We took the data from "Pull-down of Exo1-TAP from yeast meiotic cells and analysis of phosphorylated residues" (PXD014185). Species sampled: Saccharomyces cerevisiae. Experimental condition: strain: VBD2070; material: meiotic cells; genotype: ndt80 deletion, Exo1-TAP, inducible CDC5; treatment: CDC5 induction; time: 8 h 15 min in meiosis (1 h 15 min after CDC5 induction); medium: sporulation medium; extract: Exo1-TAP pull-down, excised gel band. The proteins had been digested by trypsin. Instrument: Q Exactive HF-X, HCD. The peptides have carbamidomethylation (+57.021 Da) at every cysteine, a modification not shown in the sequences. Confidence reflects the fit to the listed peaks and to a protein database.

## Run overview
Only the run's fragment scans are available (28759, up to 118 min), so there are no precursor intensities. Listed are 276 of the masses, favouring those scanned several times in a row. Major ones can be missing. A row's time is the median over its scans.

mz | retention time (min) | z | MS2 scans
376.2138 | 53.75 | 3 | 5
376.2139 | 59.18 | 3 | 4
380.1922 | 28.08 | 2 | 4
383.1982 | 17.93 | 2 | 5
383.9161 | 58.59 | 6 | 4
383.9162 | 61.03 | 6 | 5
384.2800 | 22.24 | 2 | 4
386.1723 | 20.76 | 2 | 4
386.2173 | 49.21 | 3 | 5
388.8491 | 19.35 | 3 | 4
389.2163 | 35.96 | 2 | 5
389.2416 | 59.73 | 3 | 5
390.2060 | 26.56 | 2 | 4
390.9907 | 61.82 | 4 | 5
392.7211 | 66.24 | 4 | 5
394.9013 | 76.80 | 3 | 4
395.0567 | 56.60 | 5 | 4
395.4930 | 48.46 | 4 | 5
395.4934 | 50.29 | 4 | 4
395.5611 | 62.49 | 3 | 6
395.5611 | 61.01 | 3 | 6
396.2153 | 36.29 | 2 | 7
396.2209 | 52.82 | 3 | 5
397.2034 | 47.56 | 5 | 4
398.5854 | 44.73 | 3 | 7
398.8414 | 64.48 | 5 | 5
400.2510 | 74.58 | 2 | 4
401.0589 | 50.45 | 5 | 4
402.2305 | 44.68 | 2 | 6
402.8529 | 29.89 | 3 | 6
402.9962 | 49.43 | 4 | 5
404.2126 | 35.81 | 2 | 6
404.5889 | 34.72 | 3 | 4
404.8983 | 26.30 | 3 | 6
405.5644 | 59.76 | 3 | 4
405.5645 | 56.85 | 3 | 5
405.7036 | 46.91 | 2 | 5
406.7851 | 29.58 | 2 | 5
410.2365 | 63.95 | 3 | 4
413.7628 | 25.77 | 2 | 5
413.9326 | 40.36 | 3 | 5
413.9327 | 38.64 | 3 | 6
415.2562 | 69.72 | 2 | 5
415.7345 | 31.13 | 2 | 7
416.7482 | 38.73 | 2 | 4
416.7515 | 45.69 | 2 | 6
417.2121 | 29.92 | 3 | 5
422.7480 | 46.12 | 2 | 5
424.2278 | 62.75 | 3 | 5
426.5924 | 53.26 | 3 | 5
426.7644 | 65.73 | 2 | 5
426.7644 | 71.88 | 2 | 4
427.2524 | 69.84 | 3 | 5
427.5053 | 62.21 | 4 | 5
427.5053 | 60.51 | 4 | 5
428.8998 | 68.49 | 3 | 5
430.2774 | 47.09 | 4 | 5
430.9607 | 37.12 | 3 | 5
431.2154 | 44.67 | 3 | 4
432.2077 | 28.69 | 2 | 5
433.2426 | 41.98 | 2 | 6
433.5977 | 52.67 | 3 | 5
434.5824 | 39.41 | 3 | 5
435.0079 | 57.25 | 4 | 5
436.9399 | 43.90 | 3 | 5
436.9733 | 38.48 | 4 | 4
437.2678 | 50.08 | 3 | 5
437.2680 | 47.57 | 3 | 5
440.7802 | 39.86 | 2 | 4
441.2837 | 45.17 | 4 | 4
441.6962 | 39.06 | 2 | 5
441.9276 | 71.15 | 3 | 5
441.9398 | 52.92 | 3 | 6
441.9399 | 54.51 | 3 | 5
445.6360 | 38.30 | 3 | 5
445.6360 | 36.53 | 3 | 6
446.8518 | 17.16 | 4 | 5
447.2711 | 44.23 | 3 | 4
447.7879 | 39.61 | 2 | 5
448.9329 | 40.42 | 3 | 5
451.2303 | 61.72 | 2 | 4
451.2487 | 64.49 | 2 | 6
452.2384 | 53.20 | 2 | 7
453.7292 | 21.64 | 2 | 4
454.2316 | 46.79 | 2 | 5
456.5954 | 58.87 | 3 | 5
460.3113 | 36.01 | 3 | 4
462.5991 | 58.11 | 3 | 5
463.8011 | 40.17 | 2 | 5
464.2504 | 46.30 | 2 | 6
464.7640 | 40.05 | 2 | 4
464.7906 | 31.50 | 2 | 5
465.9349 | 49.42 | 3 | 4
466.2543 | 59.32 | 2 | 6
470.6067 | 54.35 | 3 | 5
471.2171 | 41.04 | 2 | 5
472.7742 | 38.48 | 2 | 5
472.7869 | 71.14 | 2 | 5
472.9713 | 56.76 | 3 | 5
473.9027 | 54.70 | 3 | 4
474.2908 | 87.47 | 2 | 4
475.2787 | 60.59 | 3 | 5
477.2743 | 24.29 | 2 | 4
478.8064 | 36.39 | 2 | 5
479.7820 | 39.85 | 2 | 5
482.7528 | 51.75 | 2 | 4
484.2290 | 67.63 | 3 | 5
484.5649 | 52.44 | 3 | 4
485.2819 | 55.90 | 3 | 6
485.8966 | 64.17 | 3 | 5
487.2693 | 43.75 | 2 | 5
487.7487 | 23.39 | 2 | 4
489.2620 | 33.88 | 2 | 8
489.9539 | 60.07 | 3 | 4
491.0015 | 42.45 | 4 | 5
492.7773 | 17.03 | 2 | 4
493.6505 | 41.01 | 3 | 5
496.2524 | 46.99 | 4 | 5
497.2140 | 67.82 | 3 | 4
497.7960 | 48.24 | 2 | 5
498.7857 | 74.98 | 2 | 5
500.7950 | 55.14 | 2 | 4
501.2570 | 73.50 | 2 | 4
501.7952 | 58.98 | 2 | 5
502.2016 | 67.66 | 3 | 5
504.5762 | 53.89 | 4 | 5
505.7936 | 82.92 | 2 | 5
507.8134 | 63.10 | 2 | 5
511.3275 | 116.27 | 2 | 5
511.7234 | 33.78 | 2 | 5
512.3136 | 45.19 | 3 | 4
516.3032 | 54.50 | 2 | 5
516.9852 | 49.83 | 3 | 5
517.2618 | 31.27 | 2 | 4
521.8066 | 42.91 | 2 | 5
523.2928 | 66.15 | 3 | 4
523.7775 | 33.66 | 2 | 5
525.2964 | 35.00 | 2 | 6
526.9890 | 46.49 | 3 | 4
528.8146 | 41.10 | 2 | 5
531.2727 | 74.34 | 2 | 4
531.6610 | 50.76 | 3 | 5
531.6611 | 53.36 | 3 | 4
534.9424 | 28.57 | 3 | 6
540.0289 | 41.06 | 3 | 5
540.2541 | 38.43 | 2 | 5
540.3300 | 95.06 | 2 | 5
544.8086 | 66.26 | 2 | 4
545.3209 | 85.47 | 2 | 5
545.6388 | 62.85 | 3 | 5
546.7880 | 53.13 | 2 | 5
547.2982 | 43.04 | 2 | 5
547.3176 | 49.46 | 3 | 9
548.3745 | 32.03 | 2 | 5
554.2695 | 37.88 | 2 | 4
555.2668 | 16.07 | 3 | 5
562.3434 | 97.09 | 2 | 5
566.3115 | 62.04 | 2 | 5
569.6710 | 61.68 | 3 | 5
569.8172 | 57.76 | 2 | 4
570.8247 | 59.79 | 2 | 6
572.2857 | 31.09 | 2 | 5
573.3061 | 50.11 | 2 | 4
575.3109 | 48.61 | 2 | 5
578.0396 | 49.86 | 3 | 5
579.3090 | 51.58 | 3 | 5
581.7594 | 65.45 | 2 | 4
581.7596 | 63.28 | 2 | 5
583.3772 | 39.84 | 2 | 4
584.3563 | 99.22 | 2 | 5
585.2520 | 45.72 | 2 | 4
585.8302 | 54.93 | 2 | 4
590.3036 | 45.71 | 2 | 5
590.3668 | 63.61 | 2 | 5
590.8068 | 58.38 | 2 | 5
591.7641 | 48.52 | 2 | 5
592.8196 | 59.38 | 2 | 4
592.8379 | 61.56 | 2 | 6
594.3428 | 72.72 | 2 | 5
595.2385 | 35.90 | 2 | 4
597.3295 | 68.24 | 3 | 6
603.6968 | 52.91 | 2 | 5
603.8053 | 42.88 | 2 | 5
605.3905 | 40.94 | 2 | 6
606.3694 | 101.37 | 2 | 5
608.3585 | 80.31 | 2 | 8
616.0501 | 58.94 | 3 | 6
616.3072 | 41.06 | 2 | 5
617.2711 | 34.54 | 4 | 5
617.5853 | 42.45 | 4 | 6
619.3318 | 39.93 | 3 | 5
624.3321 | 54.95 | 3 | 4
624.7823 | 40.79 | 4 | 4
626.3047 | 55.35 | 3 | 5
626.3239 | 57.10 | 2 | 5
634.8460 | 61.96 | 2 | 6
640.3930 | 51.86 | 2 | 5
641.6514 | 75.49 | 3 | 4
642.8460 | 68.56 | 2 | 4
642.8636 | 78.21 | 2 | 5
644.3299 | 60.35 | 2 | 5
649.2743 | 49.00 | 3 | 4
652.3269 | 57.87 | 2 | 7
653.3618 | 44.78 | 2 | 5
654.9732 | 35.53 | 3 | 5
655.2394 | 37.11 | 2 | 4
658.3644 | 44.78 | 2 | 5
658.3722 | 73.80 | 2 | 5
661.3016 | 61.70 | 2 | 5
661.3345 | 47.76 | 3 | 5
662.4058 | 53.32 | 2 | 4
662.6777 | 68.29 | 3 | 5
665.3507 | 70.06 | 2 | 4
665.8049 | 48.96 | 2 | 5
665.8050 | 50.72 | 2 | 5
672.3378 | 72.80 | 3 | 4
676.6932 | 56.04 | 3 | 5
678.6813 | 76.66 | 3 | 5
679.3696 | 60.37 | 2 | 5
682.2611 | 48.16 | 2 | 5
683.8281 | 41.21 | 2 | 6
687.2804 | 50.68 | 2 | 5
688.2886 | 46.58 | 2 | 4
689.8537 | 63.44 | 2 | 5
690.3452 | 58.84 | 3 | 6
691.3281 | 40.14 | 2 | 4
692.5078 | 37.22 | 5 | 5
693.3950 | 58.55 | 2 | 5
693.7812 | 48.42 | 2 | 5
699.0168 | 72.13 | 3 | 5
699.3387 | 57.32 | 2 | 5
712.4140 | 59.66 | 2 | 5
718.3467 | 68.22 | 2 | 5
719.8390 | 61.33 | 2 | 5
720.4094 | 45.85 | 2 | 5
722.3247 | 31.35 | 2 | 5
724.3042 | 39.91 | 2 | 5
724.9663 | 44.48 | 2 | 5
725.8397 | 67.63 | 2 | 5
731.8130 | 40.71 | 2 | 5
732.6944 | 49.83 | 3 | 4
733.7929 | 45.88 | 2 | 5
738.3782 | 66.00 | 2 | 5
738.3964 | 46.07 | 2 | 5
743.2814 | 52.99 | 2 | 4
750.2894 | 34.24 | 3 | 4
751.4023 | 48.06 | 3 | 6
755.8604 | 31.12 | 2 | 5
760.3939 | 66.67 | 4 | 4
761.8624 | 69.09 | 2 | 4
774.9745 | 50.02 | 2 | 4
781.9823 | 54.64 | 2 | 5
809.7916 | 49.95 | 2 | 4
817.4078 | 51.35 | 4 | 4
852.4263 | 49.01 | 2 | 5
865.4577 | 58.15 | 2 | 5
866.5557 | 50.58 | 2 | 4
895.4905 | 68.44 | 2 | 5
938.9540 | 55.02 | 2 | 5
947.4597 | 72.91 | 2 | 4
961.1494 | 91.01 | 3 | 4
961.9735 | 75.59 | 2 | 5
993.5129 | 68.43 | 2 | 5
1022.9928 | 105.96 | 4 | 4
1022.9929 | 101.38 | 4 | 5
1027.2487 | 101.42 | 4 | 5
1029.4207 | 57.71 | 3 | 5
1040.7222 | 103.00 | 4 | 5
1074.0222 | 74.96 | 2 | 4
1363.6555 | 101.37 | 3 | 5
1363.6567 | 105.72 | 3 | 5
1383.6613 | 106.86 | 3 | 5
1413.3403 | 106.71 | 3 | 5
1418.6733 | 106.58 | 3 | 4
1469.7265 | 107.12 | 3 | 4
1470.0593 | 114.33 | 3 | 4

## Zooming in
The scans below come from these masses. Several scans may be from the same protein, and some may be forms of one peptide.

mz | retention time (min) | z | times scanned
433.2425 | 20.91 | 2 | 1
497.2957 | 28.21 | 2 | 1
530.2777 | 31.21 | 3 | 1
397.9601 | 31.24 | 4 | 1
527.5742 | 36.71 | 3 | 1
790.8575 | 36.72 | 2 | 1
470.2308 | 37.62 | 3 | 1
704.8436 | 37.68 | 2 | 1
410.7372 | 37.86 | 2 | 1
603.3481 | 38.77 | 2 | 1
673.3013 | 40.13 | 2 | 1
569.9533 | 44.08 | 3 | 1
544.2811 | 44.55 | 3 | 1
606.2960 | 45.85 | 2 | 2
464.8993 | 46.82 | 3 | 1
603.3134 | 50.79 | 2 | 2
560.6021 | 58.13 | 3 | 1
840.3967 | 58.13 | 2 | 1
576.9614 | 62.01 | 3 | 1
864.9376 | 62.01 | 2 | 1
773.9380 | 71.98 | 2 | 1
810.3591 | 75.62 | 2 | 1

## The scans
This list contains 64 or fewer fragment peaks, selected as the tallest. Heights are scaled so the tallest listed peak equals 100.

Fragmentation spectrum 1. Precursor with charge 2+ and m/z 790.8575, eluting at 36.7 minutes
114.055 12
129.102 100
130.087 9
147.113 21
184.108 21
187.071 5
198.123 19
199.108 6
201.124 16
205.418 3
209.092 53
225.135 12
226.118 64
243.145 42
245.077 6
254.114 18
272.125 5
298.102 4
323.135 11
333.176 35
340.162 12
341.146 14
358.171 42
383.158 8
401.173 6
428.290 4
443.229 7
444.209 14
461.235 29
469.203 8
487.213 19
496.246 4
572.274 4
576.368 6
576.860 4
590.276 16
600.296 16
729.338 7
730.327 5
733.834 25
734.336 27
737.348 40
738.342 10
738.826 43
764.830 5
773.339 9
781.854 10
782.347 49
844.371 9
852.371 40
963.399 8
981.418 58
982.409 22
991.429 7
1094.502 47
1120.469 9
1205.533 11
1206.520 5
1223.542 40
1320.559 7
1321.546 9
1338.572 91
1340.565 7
Interpretation: NKDELEDFEQGEK
Est. probability: 99%
Protein: DNA mismatch repair protein PMS1 (PMS1, P14242)
Peak annotations: 129.102 [y1-H2O], 130.087 [y1-NH3], 147.113 [y1], 187.071 [int. GE], 225.135 [b2-H2O], 226.118 [b2-NH3], 243.145 [b2], 245.077 [int. DE], 333.176 [y3], 340.162 [b3-H2O], 341.146 [b3-NH3], 358.171 [b3], 443.229 [y4-H2O], 444.209 [y4-NH3], 461.235 [y4], 469.203 [b4-H2O], 487.213 [b4], 572.274 [y5-H2O], 590.276 [y5], 600.296 [b5], 729.338 [b6], 733.834 [y12^2], 734.336 [y12^2 isotope], 737.348 [y6], 781.854 [precursor-H2O^2], 782.347 [precursor-NH3^2], 844.371 [b7], 852.371 [y7], 963.399 [y8-H2O], 981.418 [y8], 991.429 [b8], 1094.502 [y9], 1120.469 [b9], 1205.533 [y10-H2O], 1206.520 [y10-NH3], 1223.542 [y10], 1320.559 [y11-H2O], 1321.546 [y11-NH3], 1338.572 [y11]

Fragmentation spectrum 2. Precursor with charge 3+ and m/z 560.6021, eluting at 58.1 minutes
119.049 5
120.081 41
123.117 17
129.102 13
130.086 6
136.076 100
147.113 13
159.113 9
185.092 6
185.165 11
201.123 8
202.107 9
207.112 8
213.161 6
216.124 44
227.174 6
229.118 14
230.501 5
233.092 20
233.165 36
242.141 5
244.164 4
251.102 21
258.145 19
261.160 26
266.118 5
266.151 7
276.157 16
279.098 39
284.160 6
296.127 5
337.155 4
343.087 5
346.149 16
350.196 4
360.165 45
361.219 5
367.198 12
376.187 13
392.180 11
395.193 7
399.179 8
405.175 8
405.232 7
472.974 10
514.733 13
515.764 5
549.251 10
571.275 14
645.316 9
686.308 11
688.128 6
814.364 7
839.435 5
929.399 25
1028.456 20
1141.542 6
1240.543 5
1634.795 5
Interpretation: YDLFIVDQHASDEK
Est. probability: 99%
Protein: DNA mismatch repair protein PMS1 (PMS1, P14242)
Peak annotations: 120.081 [immonium F], 129.102 [y1-H2O], 130.086 [y1-NH3], 136.076 [immonium Y], 147.113 [y1], 185.165 [int. IV-CO], 201.123 [int. DL-CO], 213.161 [int. IV], 229.118 [int. DL], 233.165 [int. LF-CO], 251.102 [a2], 258.145 [y2-H2O], 261.160 [int. LF], 276.157 [y2], 279.098 [b2], 376.187 [int. DLF], 392.180 [b3], 399.179 [y7-NH3^2], 514.733 [y9^2], 549.251 [y5], 571.275 [y10^2], 645.316 [b11^2], 686.308 [y6], 814.364 [y7], 929.399 [y8], 1028.456 [y9], 1141.542 [y10]

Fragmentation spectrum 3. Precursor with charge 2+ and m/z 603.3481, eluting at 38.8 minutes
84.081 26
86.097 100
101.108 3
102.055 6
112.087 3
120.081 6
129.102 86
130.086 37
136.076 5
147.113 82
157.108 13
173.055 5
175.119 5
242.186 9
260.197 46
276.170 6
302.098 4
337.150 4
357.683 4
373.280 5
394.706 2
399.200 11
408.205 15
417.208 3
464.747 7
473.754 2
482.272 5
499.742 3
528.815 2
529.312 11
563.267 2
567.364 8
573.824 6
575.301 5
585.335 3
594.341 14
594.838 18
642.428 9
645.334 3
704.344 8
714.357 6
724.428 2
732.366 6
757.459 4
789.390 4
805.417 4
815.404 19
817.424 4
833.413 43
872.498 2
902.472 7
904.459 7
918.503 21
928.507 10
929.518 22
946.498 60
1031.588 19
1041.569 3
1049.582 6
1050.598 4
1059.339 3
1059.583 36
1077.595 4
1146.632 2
Interpretation: RPVEYSTLLK
Est. probability: 99%
Protein: DNA mismatch repair protein PMS1 (PMS1, P14242)
Peak annotations: 84.081 [immonium K-NH3], 86.097 [immonium L/I], 101.108 [immonium K], 102.055 [immonium E], 112.087 [immonium R-NH3], 129.102 [y1-H2O], 130.086 [y1-NH3], 136.076 [immonium Y], 147.113 [y1], 242.186 [y2-H2O], 260.197 [y2], 357.683 [b6-H2O^2], 373.280 [y3], 408.205 [b7-H2O^2], 417.208 [b7^2], 464.747 [b8-H2O^2], 473.754 [b8^2], 482.272 [b4], 594.341 [precursor-H2O^2], 594.838 [precursor-NH3^2], 645.334 [b5], 714.357 [b6-H2O], 724.428 [y6], 732.366 [b6], 805.417 [a7], 815.404 [b7-H2O], 833.413 [b7], 918.503 [a8], 946.498 [b8], 1031.588 [a9], 1041.569 [b9-H2O], 1049.582 [y9], 1059.583 [b9]

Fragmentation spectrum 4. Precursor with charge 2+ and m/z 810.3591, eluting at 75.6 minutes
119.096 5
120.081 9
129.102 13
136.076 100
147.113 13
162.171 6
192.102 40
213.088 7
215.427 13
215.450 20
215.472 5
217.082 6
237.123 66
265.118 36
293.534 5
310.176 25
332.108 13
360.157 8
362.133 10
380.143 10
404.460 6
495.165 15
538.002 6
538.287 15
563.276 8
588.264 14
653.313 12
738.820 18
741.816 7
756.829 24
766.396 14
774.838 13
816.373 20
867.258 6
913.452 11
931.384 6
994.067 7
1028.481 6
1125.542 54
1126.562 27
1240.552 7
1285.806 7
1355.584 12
Interpretation: YTDDPDFLDLDYK
Est. probability: 99%
Protein: DNA mismatch repair protein PMS1 (PMS1, P14242)
Peak annotations: 120.081 [immonium F], 129.102 [y1-H2O], 136.076 [immonium Y], 147.113 [y1], 213.088 [int. DP], 217.082 [int. TD], 237.123 [a2], 265.118 [b2], 310.176 [y2], 332.108 [int. TDD], 360.157 [int. PDF], 362.133 [b3-H2O], 380.143 [b3], 495.165 [b4], 538.287 [y4], 563.276 [y9^2], 588.264 [int. PDFLD], 653.313 [y5], 766.396 [y6], 913.452 [y7], 1028.481 [y8], 1125.542 [y9], 1240.552 [y10], 1355.584 [y11]

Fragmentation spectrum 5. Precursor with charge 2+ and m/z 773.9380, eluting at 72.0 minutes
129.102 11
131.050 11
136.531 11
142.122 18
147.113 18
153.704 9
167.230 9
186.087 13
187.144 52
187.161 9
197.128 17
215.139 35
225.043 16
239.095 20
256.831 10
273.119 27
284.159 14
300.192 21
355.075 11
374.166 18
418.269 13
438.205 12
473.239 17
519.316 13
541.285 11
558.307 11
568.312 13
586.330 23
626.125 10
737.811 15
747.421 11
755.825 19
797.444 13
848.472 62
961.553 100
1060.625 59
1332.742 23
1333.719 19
Interpretation: ITSGQVITDLTTAVK
Est. probability: 99%
Protein: DNA mismatch repair protein PMS1 (PMS1, P14242)
Peak annotations: 129.102 [y1-H2O], 147.113 [y1], 186.087 [int. GQ], 187.144 [a2], 197.128 [b2-H2O], 215.139 [b2], 273.119 [int. SGQ], 284.159 [b3-H2O], 300.192 [y3-NH3], 374.166 [int. TSGQ], 418.269 [y4], 519.316 [y5], 568.312 [b6-H2O], 586.330 [b6], 747.421 [y7], 848.472 [y8], 961.553 [y9], 1060.625 [y10], 1332.742 [y13]

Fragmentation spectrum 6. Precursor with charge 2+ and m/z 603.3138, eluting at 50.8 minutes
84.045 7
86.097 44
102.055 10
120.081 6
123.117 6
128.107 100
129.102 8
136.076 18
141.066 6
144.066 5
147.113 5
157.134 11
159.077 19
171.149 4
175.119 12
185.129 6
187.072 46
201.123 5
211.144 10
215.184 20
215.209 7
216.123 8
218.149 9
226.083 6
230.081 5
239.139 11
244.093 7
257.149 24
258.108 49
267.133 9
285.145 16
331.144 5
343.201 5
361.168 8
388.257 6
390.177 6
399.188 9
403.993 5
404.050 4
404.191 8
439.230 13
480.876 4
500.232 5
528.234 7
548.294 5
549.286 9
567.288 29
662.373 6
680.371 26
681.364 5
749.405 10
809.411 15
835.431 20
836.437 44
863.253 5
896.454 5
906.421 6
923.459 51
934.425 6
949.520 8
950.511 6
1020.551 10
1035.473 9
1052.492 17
Interpretation: GEALSSLCGIAK
Est. probability: 99%
Protein: DNA mismatch repair protein PMS1 (PMS1, P14242)
Peak annotations: 84.045 [immonium E-H2O], 86.097 [immonium L/I], 102.055 [immonium E], 129.102 [y1-H2O], 147.113 [y1], 159.077 [a2], 187.072 [b2], 201.123 [y2-NH3], 218.149 [y2], 258.108 [b3], 331.144 [int. LCG], 388.257 [y4], 548.294 [y5], 835.431 [y8]

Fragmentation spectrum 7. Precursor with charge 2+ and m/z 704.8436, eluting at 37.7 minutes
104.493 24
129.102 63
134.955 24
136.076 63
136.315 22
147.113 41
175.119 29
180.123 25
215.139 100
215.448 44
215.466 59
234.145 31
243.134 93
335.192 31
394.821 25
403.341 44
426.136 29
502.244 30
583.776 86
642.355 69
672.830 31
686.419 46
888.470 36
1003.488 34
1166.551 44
Interpretation: LEYDM[Oxidation]VGHITSK
Est. probability: 99%
Protein: DNA mismatch repair protein PMS1 (PMS1, P14242)
Peak annotations: 129.102 [y1-H2O], 136.076 [immonium Y], 147.113 [y1], 215.139 [a2], 234.145 [y2], 243.134 [b2], 335.192 [y3], 426.136 [int. YDM[Oxidation]], 502.244 [y9^2], 583.776 [y10^2], 642.355 [y6], 888.470 [y8], 1003.488 [y9], 1166.551 [y10]

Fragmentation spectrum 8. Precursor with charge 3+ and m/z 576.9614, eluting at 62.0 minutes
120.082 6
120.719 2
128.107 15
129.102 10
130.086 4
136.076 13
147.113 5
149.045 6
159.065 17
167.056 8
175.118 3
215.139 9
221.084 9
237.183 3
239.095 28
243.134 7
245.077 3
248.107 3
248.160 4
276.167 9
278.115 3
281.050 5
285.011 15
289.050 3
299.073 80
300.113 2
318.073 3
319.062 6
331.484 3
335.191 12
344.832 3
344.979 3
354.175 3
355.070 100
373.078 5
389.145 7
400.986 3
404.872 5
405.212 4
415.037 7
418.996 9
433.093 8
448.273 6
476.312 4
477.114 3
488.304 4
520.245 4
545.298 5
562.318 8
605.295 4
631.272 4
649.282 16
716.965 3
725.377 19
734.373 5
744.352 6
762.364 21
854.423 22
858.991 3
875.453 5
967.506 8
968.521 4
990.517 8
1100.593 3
Interpretation: KFEDEILEYNLSTK
Est. probability: 99%
Protein: DNA mismatch repair protein PMS1 (PMS1, P14242)
Peak annotations: 120.082 [immonium F], 129.102 [y1-H2O], 130.086 [y1-NH3], 136.076 [immonium Y], 147.113 [y1], 248.160 [y2], 276.167 [b2], 335.191 [y3], 405.212 [b3], 448.273 [y4], 520.245 [b4], 545.298 [y5-NH3], 562.318 [y5], 631.272 [b5-H2O], 649.282 [b5], 725.377 [y6], 734.373 [a6], 744.352 [b6-H2O], 762.364 [b6], 854.423 [y7], 875.453 [b7], 967.506 [y8]

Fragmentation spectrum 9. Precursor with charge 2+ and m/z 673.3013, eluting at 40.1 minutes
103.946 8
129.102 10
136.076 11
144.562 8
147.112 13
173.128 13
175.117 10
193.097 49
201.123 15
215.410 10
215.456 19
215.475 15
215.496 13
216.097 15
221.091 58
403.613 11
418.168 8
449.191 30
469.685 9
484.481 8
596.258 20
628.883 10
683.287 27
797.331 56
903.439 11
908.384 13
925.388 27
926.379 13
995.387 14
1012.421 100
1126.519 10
Interpretation: GYISQNSFGCGR
Est. probability: 99%
Protein: DNA mismatch repair protein PMS1 (PMS1, P14242)
Peak annotations: 136.076 [immonium Y], 173.128 [int. IS-CO], 175.117 [y1], 193.097 [a2], 201.123 [int. IS], 216.097 [int. SQ], 221.091 [b2], 449.191 [y4], 596.258 [y5], 683.287 [y6], 797.331 [y7], 925.388 [y8], 995.387 [y9-NH3], 1012.421 [y9]

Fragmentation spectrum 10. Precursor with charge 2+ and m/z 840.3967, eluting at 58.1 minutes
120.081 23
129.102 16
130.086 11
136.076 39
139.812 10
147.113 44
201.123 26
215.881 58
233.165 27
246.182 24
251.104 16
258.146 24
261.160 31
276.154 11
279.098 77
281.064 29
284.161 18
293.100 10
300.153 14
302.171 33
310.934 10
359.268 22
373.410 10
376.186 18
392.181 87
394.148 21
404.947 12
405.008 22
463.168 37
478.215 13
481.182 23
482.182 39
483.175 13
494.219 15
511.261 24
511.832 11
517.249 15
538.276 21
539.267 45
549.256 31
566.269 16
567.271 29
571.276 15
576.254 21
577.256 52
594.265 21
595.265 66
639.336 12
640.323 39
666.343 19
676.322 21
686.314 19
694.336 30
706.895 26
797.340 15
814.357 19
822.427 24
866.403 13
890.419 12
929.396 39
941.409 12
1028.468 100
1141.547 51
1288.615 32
The same neutral mass as scan 2, in a different charge state and at about the same time. Shared peaks include that scan's y2, y5, y6, y7, y8, y9, y10 and y10^2.
Interpretation: YDLFIVDQHASDEK
Est. probability: 99%
Protein: DNA mismatch repair protein PMS1 (PMS1, P14242)
Peak annotations: 120.081 [immonium F], 129.102 [y1-H2O], 130.086 [y1-NH3], 136.076 [immonium Y], 147.113 [y1], 251.104 [a2], 258.146 [y2-H2O], 276.154 [y2], 279.098 [b2], 376.186 [int. DLF], 392.181 [b3], 478.215 [y4], 549.256 [y5], 566.269 [b9^2], 571.276 [y10^2], 686.314 [y6], 797.340 [y7-NH3], 814.357 [y7], 929.396 [y8], 1028.468 [y9], 1141.547 [y10], 1288.615 [y11]

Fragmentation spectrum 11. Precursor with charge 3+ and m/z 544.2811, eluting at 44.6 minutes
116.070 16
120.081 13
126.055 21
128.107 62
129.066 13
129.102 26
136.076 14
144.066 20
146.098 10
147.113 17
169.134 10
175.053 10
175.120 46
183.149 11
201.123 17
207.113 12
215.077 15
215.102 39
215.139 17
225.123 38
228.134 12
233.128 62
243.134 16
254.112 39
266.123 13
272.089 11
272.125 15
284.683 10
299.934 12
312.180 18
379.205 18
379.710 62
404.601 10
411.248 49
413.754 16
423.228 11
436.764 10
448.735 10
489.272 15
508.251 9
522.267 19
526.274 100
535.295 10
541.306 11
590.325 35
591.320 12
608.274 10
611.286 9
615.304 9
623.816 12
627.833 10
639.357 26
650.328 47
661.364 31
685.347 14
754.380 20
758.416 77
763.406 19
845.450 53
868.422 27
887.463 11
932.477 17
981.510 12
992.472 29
Interpretation: [Acetyl]-TQIHQINDIDVHR
Est. probability: 99%
Protein: DNA mismatch repair protein PMS1 (PMS1, P14242)
Peak annotations: 116.070 [a1], 144.066 [b1], 175.120 [y1], 254.112 [b2-H2O], 272.125 [b2], 312.180 [y2], 411.248 [y3], 522.267 [b4], 526.274 [y4], 615.304 [y10-NH3^2], 623.816 [y10^2], 639.357 [y5], 650.328 [b5], 754.380 [y6], 763.406 [b6], 868.422 [y7], 981.510 [y8], 992.472 [b8]

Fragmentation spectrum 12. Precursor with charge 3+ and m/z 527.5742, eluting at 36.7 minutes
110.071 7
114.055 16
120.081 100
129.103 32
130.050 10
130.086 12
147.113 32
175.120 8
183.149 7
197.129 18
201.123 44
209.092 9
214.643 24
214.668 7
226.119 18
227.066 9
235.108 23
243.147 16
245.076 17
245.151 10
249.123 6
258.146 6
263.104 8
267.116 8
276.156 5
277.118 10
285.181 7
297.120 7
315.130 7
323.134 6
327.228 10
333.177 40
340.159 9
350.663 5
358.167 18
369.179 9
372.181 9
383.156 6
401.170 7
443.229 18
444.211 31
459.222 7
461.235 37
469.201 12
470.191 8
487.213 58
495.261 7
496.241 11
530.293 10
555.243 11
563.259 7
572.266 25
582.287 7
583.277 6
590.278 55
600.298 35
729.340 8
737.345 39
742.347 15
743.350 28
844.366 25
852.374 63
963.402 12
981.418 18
The same neutral mass as scan 1, at another charge and at about the same time. Shared peaks include that scan's b7, y1, y3, y4, y5, y6, y7 and y8.
Interpretation: NKDELEDFEQGEK
Est. probability: 99%
Protein: DNA mismatch repair protein PMS1 (PMS1, P14242)
Peak annotations: 120.081 [immonium F], 129.103 [y1-H2O], 130.086 [y1-NH3], 147.113 [y1], 226.119 [b2-NH3], 227.066 [int. DE-H2O], 235.108 [b4-H2O^2], 243.147 [b2], 245.076 [int. DE], 249.123 [int. FE-CO], 258.146 [y2-H2O], 263.104 [int. DF], 276.156 [y2], 277.118 [int. FE], 297.120 [int. EQG-H2O], 315.130 [int. EQG], 333.177 [y3], 340.159 [b3-H2O], 358.167 [b3], 369.179 [y6^2], 443.229 [y4-H2O], 444.211 [y4-NH3], 459.222 [a4], 461.235 [y4], 469.201 [b4-H2O], 470.191 [b4-NH3], 487.213 [b4], 572.266 [y5-H2O], 582.287 [b5-H2O], 583.277 [b5-NH3], 590.278 [y5], 600.298 [b5], 729.340 [b6], 737.345 [y6], 844.366 [b7], 852.374 [y7], 963.402 [y8-H2O], 981.418 [y8]

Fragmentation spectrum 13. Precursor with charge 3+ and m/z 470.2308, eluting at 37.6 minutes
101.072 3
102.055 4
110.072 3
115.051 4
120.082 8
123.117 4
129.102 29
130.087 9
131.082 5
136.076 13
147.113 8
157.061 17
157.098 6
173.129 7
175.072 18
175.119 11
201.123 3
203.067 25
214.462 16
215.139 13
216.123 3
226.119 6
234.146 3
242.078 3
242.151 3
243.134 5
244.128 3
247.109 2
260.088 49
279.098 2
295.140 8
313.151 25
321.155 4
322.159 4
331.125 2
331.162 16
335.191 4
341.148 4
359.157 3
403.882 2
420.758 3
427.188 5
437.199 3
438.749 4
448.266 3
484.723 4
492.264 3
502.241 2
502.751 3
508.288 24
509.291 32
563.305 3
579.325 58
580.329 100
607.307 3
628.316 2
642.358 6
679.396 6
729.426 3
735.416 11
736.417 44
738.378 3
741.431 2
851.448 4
Same neutral mass as scan 7, at another charge and at about the same time. The peaks in common include that scan's b2, y1, y2, y3, y6 and y9^2.
Interpretation: LEYDM[Oxidation]VGHITSK
Est. probability: 90%
Protein: DNA mismatch repair protein PMS1 (PMS1, P14242)
Peak annotations: 102.055 [immonium E], 110.072 [immonium H], 129.102 [y1-H2O], 130.087 [y1-NH3], 136.076 [immonium Y], 147.113 [y1], 215.139 [a2], 234.146 [y2], 243.134 [b2], 335.191 [y3], 502.241 [y9^2], 642.358 [y6], 741.431 [y7]

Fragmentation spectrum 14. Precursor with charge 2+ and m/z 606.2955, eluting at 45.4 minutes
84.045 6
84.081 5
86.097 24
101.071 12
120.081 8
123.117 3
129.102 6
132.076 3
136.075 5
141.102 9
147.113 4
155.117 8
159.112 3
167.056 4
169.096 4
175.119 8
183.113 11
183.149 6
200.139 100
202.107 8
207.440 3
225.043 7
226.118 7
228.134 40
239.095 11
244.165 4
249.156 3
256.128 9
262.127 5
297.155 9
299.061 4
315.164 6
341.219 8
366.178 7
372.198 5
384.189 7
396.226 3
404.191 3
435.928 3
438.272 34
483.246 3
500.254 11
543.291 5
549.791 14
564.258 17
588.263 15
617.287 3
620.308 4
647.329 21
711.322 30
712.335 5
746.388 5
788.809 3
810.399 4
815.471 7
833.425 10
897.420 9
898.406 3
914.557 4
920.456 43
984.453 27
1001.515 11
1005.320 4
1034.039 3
Interpretation: NISSVFGAGGM[Oxidation]R
Est. probability: 99%
Protein: DNA mismatch repair protein PMS1 (PMS1, P14242)
Peak annotations: 86.097 [immonium L/I], 120.081 [immonium F], 175.119 [y1], 200.139 [a2], 228.134 [b2], 297.155 [b3-H2O], 315.164 [b3], 372.198 [y4-CH4SO], 384.189 [b4-H2O], 500.254 [y6-CH4SO], 564.258 [y6], 647.329 [y7-CH4SO], 711.322 [y7], 810.399 [y8], 833.425 [b9], 897.420 [y9], 920.456 [y10-CH4SO], 984.453 [y10]

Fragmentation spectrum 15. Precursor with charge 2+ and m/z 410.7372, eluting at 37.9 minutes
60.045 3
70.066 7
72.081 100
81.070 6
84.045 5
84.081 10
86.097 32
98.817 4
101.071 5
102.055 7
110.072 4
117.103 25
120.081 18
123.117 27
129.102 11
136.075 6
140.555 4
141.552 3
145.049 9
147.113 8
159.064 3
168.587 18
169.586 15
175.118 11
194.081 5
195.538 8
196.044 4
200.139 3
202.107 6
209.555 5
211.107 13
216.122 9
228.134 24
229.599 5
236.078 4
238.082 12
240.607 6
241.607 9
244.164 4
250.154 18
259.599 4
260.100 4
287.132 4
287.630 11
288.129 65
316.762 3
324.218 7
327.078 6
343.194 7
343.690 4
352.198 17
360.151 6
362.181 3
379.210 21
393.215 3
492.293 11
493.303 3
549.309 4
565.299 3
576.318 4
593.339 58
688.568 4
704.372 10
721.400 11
Interpretation: VQTLGFR
Est. probability: 90%
Protein: DNA mismatch repair protein PMS1 (PMS1, P14242)
Peak annotations: 72.081 [immonium V], 84.045 [immonium Q-NH3], 86.097 [immonium L/I], 101.071 [immonium Q], 120.081 [immonium F], 175.118 [y1], 200.139 [a2], 211.107 [b2-NH3], 228.134 [b2], 352.198 [y6-H2O^2], 362.181 [y3-NH3], 379.210 [y3], 492.293 [y4], 576.318 [y5-NH3], 593.339 [y5], 704.372 [y6-NH3], 721.400 [y6]

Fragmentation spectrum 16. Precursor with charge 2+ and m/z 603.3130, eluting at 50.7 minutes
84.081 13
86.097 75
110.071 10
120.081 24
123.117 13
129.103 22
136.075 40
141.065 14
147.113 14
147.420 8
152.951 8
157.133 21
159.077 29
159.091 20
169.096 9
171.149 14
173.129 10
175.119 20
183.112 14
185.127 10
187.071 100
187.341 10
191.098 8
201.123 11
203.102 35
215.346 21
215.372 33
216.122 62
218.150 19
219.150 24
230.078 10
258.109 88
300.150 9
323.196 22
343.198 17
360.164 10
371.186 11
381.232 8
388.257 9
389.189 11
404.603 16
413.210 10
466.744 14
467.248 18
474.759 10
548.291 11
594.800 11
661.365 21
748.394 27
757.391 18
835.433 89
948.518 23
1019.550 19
Same precursor as scan 6 and at about the same time. The peaks in common include that scan's b2, b3, y1, y2, y4, y5 and y8.
Interpretation: GEALSSLCGIAK
Est. probability: 99%
Protein: DNA mismatch repair protein PMS1 (PMS1, P14242)
Peak annotations: 84.081 [immonium K-NH3], 86.097 [immonium L/I], 129.103 [y1-H2O], 147.113 [y1], 157.133 [int. AL-CO], 159.077 [a2], 185.127 [int. AL], 187.071 [b2], 201.123 [y2-NH3], 218.150 [y2], 258.109 [b3], 343.198 [a4], 371.186 [b4], 388.257 [y4], 474.759 [y9^2], 548.291 [y5], 594.800 [precursor-NH3^2], 661.365 [y6], 748.394 [y7], 835.433 [y8], 948.518 [y9], 1019.550 [y10]

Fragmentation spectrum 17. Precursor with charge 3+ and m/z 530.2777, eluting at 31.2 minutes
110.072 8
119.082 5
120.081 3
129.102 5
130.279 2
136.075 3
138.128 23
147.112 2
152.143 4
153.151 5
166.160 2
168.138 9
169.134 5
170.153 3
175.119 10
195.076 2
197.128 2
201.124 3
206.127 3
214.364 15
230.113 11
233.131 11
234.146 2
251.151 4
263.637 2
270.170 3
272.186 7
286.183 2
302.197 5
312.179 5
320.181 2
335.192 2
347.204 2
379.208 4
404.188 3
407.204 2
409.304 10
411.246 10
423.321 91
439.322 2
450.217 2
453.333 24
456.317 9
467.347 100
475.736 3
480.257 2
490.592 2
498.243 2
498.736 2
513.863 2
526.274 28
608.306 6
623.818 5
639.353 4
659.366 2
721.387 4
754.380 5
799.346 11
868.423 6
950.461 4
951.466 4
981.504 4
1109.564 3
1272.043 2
Compared with scan 11, this peptide measures about 42.01 Da lighter. Recurring here: scan 11's y2, y3, y4, y5, y6, y7, y8 and y10^2. Moved by the same mass: scan 11's b2 to 230.113, b4 to 480.257, b5 to 608.306, b6 to 721.387, b8 to 950.461.
Interpretation: TQIHQINDIDVHR
Est. probability: 99%
Protein: DNA mismatch repair protein PMS1 (PMS1, P14242)
Peak annotations: 110.072 [immonium H], 175.119 [y1], 206.127 [y3^2], 230.113 [b2], 263.637 [y4^2], 312.179 [y2], 320.181 [y5^2], 379.208 [int. QIH], 411.246 [y3], 475.736 [b8^2], 480.257 [b4], 526.274 [y4], 608.306 [b5], 623.818 [y10^2], 639.353 [y5], 721.387 [b6], 754.380 [y6], 868.423 [y7], 950.461 [b8], 951.466 [b8 isotope], 981.504 [y8], 1109.564 [y9]

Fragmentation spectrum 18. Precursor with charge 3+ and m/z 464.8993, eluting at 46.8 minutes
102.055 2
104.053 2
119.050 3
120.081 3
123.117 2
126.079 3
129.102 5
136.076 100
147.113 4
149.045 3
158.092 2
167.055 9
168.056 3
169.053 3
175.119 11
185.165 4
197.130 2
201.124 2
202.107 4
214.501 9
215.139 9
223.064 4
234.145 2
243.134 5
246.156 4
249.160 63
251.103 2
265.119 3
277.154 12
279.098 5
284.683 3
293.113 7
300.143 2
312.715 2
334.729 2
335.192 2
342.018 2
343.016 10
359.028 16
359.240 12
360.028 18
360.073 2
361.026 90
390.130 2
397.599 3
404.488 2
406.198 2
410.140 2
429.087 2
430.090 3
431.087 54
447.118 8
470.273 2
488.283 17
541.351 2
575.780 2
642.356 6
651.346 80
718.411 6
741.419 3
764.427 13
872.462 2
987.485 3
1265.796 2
Compared with scan 13, the neutral mass is about 15.99 Da lighter. Recurring here: scan 13's b2, y1, y2, y3, y6 and y7.
Interpretation: LEYDMVGHITSK
Est. probability: 99%
Protein: DNA mismatch repair protein PMS1 (PMS1, P14242)
Peak annotations: 102.055 [immonium E], 104.053 [immonium M], 129.102 [y1-H2O], 136.076 [immonium Y], 147.113 [y1], 215.139 [a2], 234.145 [y2], 243.134 [b2], 335.192 [y3], 406.198 [b3], 410.140 [int. YDM], 575.780 [y10^2], 642.356 [y6], 741.419 [y7], 872.462 [y8], 987.485 [y9]

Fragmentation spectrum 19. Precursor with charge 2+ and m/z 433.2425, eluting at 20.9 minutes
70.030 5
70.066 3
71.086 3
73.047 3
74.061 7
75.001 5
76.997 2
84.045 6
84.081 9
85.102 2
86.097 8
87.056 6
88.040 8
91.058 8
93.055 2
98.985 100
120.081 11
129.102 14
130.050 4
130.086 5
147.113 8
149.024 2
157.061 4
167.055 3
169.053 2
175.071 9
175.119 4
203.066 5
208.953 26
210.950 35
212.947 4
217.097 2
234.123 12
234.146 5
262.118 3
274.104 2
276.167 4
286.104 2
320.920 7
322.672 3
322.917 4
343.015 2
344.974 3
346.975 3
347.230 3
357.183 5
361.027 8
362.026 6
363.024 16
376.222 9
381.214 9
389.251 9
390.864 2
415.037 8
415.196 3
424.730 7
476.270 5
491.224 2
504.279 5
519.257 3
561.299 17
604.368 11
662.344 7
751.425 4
Interpretation: NFKEISK
Est. probability: 99%
Protein: DNA mismatch repair protein PMS1 (PMS1, P14242)
Peak annotations: 84.045 [immonium E-H2O], 84.081 [immonium K-NH3], 86.097 [immonium L/I], 87.056 [a1], 120.081 [immonium F], 129.102 [y1-H2O], 130.086 [y1-NH3], 147.113 [y1], 234.123 [a2], 234.146 [y2], 262.118 [b2], 347.230 [y3], 376.222 [y6^2], 424.730 [precursor-NH3^2], 476.270 [y4], 519.257 [b4], 604.368 [y5]

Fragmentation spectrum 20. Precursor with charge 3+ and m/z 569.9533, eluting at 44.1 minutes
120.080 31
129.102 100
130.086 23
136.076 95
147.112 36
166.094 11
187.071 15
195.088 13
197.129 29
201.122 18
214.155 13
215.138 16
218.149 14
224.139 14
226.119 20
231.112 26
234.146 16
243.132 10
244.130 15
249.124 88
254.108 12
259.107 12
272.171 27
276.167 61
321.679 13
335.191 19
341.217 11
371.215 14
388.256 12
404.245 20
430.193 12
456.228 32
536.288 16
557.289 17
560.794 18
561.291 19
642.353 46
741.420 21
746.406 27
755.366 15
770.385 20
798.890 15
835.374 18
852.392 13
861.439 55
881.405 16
Interpretation: ADKLEYDMVGHITSK as its M+1 isotope
Est. probability: 99%
Protein: DNA mismatch repair protein PMS1 (PMS1, P14242)
Peak annotations: 129.102 [y1-H2O], 130.086 [y1-NH3], 136.076 [immonium Y], 147.112 [y1], 187.071 [b2], 234.146 [y2], 321.679 [y6^2], 335.191 [y3], 371.215 [y7^2], 557.289 [b5], 642.353 [y6], 741.420 [y7], 835.374 [b7]

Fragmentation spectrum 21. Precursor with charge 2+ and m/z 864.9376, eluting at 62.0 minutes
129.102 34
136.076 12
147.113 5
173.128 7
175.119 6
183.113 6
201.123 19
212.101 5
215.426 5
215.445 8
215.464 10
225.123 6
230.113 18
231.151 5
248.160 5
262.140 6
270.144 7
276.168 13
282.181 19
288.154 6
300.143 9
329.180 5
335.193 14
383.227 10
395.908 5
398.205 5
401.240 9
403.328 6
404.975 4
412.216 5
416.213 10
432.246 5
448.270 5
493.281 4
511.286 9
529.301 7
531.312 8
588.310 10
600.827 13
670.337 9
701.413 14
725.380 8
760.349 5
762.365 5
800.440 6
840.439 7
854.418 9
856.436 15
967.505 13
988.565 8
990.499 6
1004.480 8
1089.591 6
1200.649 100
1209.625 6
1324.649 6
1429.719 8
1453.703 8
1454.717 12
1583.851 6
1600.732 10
Same neutral mass as scan 8, in a different charge state and at about the same time. The peaks in common include that scan's b6, y1, y2, y3, y4, y6, y7 and y8.
Interpretation: KFEDEILEYNLSTK
Est. probability: 99%
Protein: DNA mismatch repair protein PMS1 (PMS1, P14242)
Peak annotations: 129.102 [y1-H2O], 136.076 [immonium Y], 147.113 [y1], 248.160 [y2], 276.168 [b2], 335.193 [y3], 416.213 [int. NLST], 448.270 [y4], 725.380 [y6], 762.365 [b6], 854.418 [y7], 856.436 [precursor-NH3^2], 967.505 [y8], 1004.480 [b8], 1209.625 [y10], 1324.649 [y11], 1453.703 [y12], 1454.717 [y12 isotope]

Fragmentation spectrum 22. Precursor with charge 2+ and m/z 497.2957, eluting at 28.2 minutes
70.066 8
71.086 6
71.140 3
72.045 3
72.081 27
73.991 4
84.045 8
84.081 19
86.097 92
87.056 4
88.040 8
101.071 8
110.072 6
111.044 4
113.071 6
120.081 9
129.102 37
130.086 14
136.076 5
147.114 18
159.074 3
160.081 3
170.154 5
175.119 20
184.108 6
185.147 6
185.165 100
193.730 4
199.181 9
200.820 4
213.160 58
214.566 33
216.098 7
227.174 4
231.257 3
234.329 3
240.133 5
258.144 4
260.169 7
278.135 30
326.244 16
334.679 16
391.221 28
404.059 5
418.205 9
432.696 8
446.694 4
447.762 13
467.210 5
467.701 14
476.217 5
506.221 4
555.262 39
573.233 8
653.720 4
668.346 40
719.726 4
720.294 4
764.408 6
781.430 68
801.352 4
Interpretation: VILLHNER
Est. probability: 98%
Protein: DNA mismatch repair protein PMS1 (PMS1, P14242)
Peak annotations: 72.081 [immonium V], 84.045 [immonium E-H2O], 86.097 [immonium L/I], 87.056 [immonium N], 110.072 [immonium H], 175.119 [y1], 185.165 [a2], 199.181 [int. IL-CO], 213.160 [b2], 227.174 [int. IL], 278.135 [y4^2], 326.244 [b3], 334.679 [y5^2], 391.221 [y6^2], 418.205 [y3], 447.762 [y7^2], 555.262 [y4], 668.346 [y5], 764.408 [y6-NH3], 781.430 [y6]

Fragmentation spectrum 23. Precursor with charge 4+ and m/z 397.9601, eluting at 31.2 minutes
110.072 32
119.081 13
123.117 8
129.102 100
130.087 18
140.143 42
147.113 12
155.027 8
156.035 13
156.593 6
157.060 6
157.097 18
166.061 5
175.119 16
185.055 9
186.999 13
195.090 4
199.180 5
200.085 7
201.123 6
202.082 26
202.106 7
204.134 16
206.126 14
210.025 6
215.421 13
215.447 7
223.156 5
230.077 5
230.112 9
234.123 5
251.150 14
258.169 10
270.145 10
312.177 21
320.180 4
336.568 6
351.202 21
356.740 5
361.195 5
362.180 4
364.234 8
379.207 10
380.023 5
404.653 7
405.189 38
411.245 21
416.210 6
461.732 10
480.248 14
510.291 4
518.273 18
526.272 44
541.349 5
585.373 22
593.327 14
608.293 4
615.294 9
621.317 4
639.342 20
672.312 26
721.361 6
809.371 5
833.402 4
Same neutral mass as scan 17, at another charge and at about the same time. The peaks in common include scan 17's b2, b4, y1, y2, y3, y3^2, y4 and y5^2.
Interpretation: TQIHQINDIDVHR
Est. probability: 99%
Protein: DNA mismatch repair protein PMS1 (PMS1, P14242)
Peak annotations: 110.072 [immonium H], 156.593 [y2^2], 175.119 [y1], 206.126 [y3^2], 230.112 [b2], 312.177 [y2], 320.180 [y5^2], 379.207 [int. QIH], 411.245 [y3], 416.210 [y10^3], 480.248 [b4], 526.272 [y4], 615.294 [y10-NH3^2]

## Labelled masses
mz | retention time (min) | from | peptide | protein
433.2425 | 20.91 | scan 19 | NFKEISK | PMS1
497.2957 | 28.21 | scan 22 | VILLHNER | PMS1
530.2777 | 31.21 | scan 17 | TQIHQINDIDVHR | PMS1
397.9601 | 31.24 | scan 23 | TQIHQINDIDVHR | PMS1
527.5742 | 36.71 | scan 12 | NKDELEDFEQGEK | PMS1
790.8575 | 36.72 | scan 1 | NKDELEDFEQGEK | PMS1
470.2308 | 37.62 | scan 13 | LEYDM[Oxidation]VGHITSK | PMS1
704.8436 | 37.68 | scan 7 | LEYDM[Oxidation]VGHITSK | PMS1
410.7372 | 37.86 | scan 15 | VQTLGFR | PMS1
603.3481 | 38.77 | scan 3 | RPVEYSTLLK | PMS1
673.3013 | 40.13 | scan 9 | GYISQNSFGCGR | PMS1
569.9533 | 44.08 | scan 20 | ADKLEYDMVGHITSK as its M+1 isotope | PMS1
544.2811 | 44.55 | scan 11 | [Acetyl]-TQIHQINDIDVHR | PMS1
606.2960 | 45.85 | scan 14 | NISSVFGAGGM[Oxidation]R | PMS1
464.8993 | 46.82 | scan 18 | LEYDMVGHITSK | PMS1
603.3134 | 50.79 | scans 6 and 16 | GEALSSLCGIAK | PMS1
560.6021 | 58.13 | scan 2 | YDLFIVDQHASDEK | PMS1
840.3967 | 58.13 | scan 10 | YDLFIVDQHASDEK | PMS1
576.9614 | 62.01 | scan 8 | KFEDEILEYNLSTK | PMS1
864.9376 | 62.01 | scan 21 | KFEDEILEYNLSTK | PMS1
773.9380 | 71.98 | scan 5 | ITSGQVITDLTTAVK | PMS1
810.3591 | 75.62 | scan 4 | YTDDPDFLDLDYK | PMS1

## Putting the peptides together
- Scans 1, 2, 3, 4, 5, 6, 7, 8, 9, 10, 11, 12, 13, 14, 15, 16, 17, 18, 19, 20, 21, 22 and 23: 15 peptides of DNA mismatch repair protein PMS1 (PMS1, P14242). These scans cover residues 2-29, 90-108, 120-134, 214-225, 247-259, 264-275, 288-297, 335-342, 605-625, 648-660 and 695-708 of its 873 residues.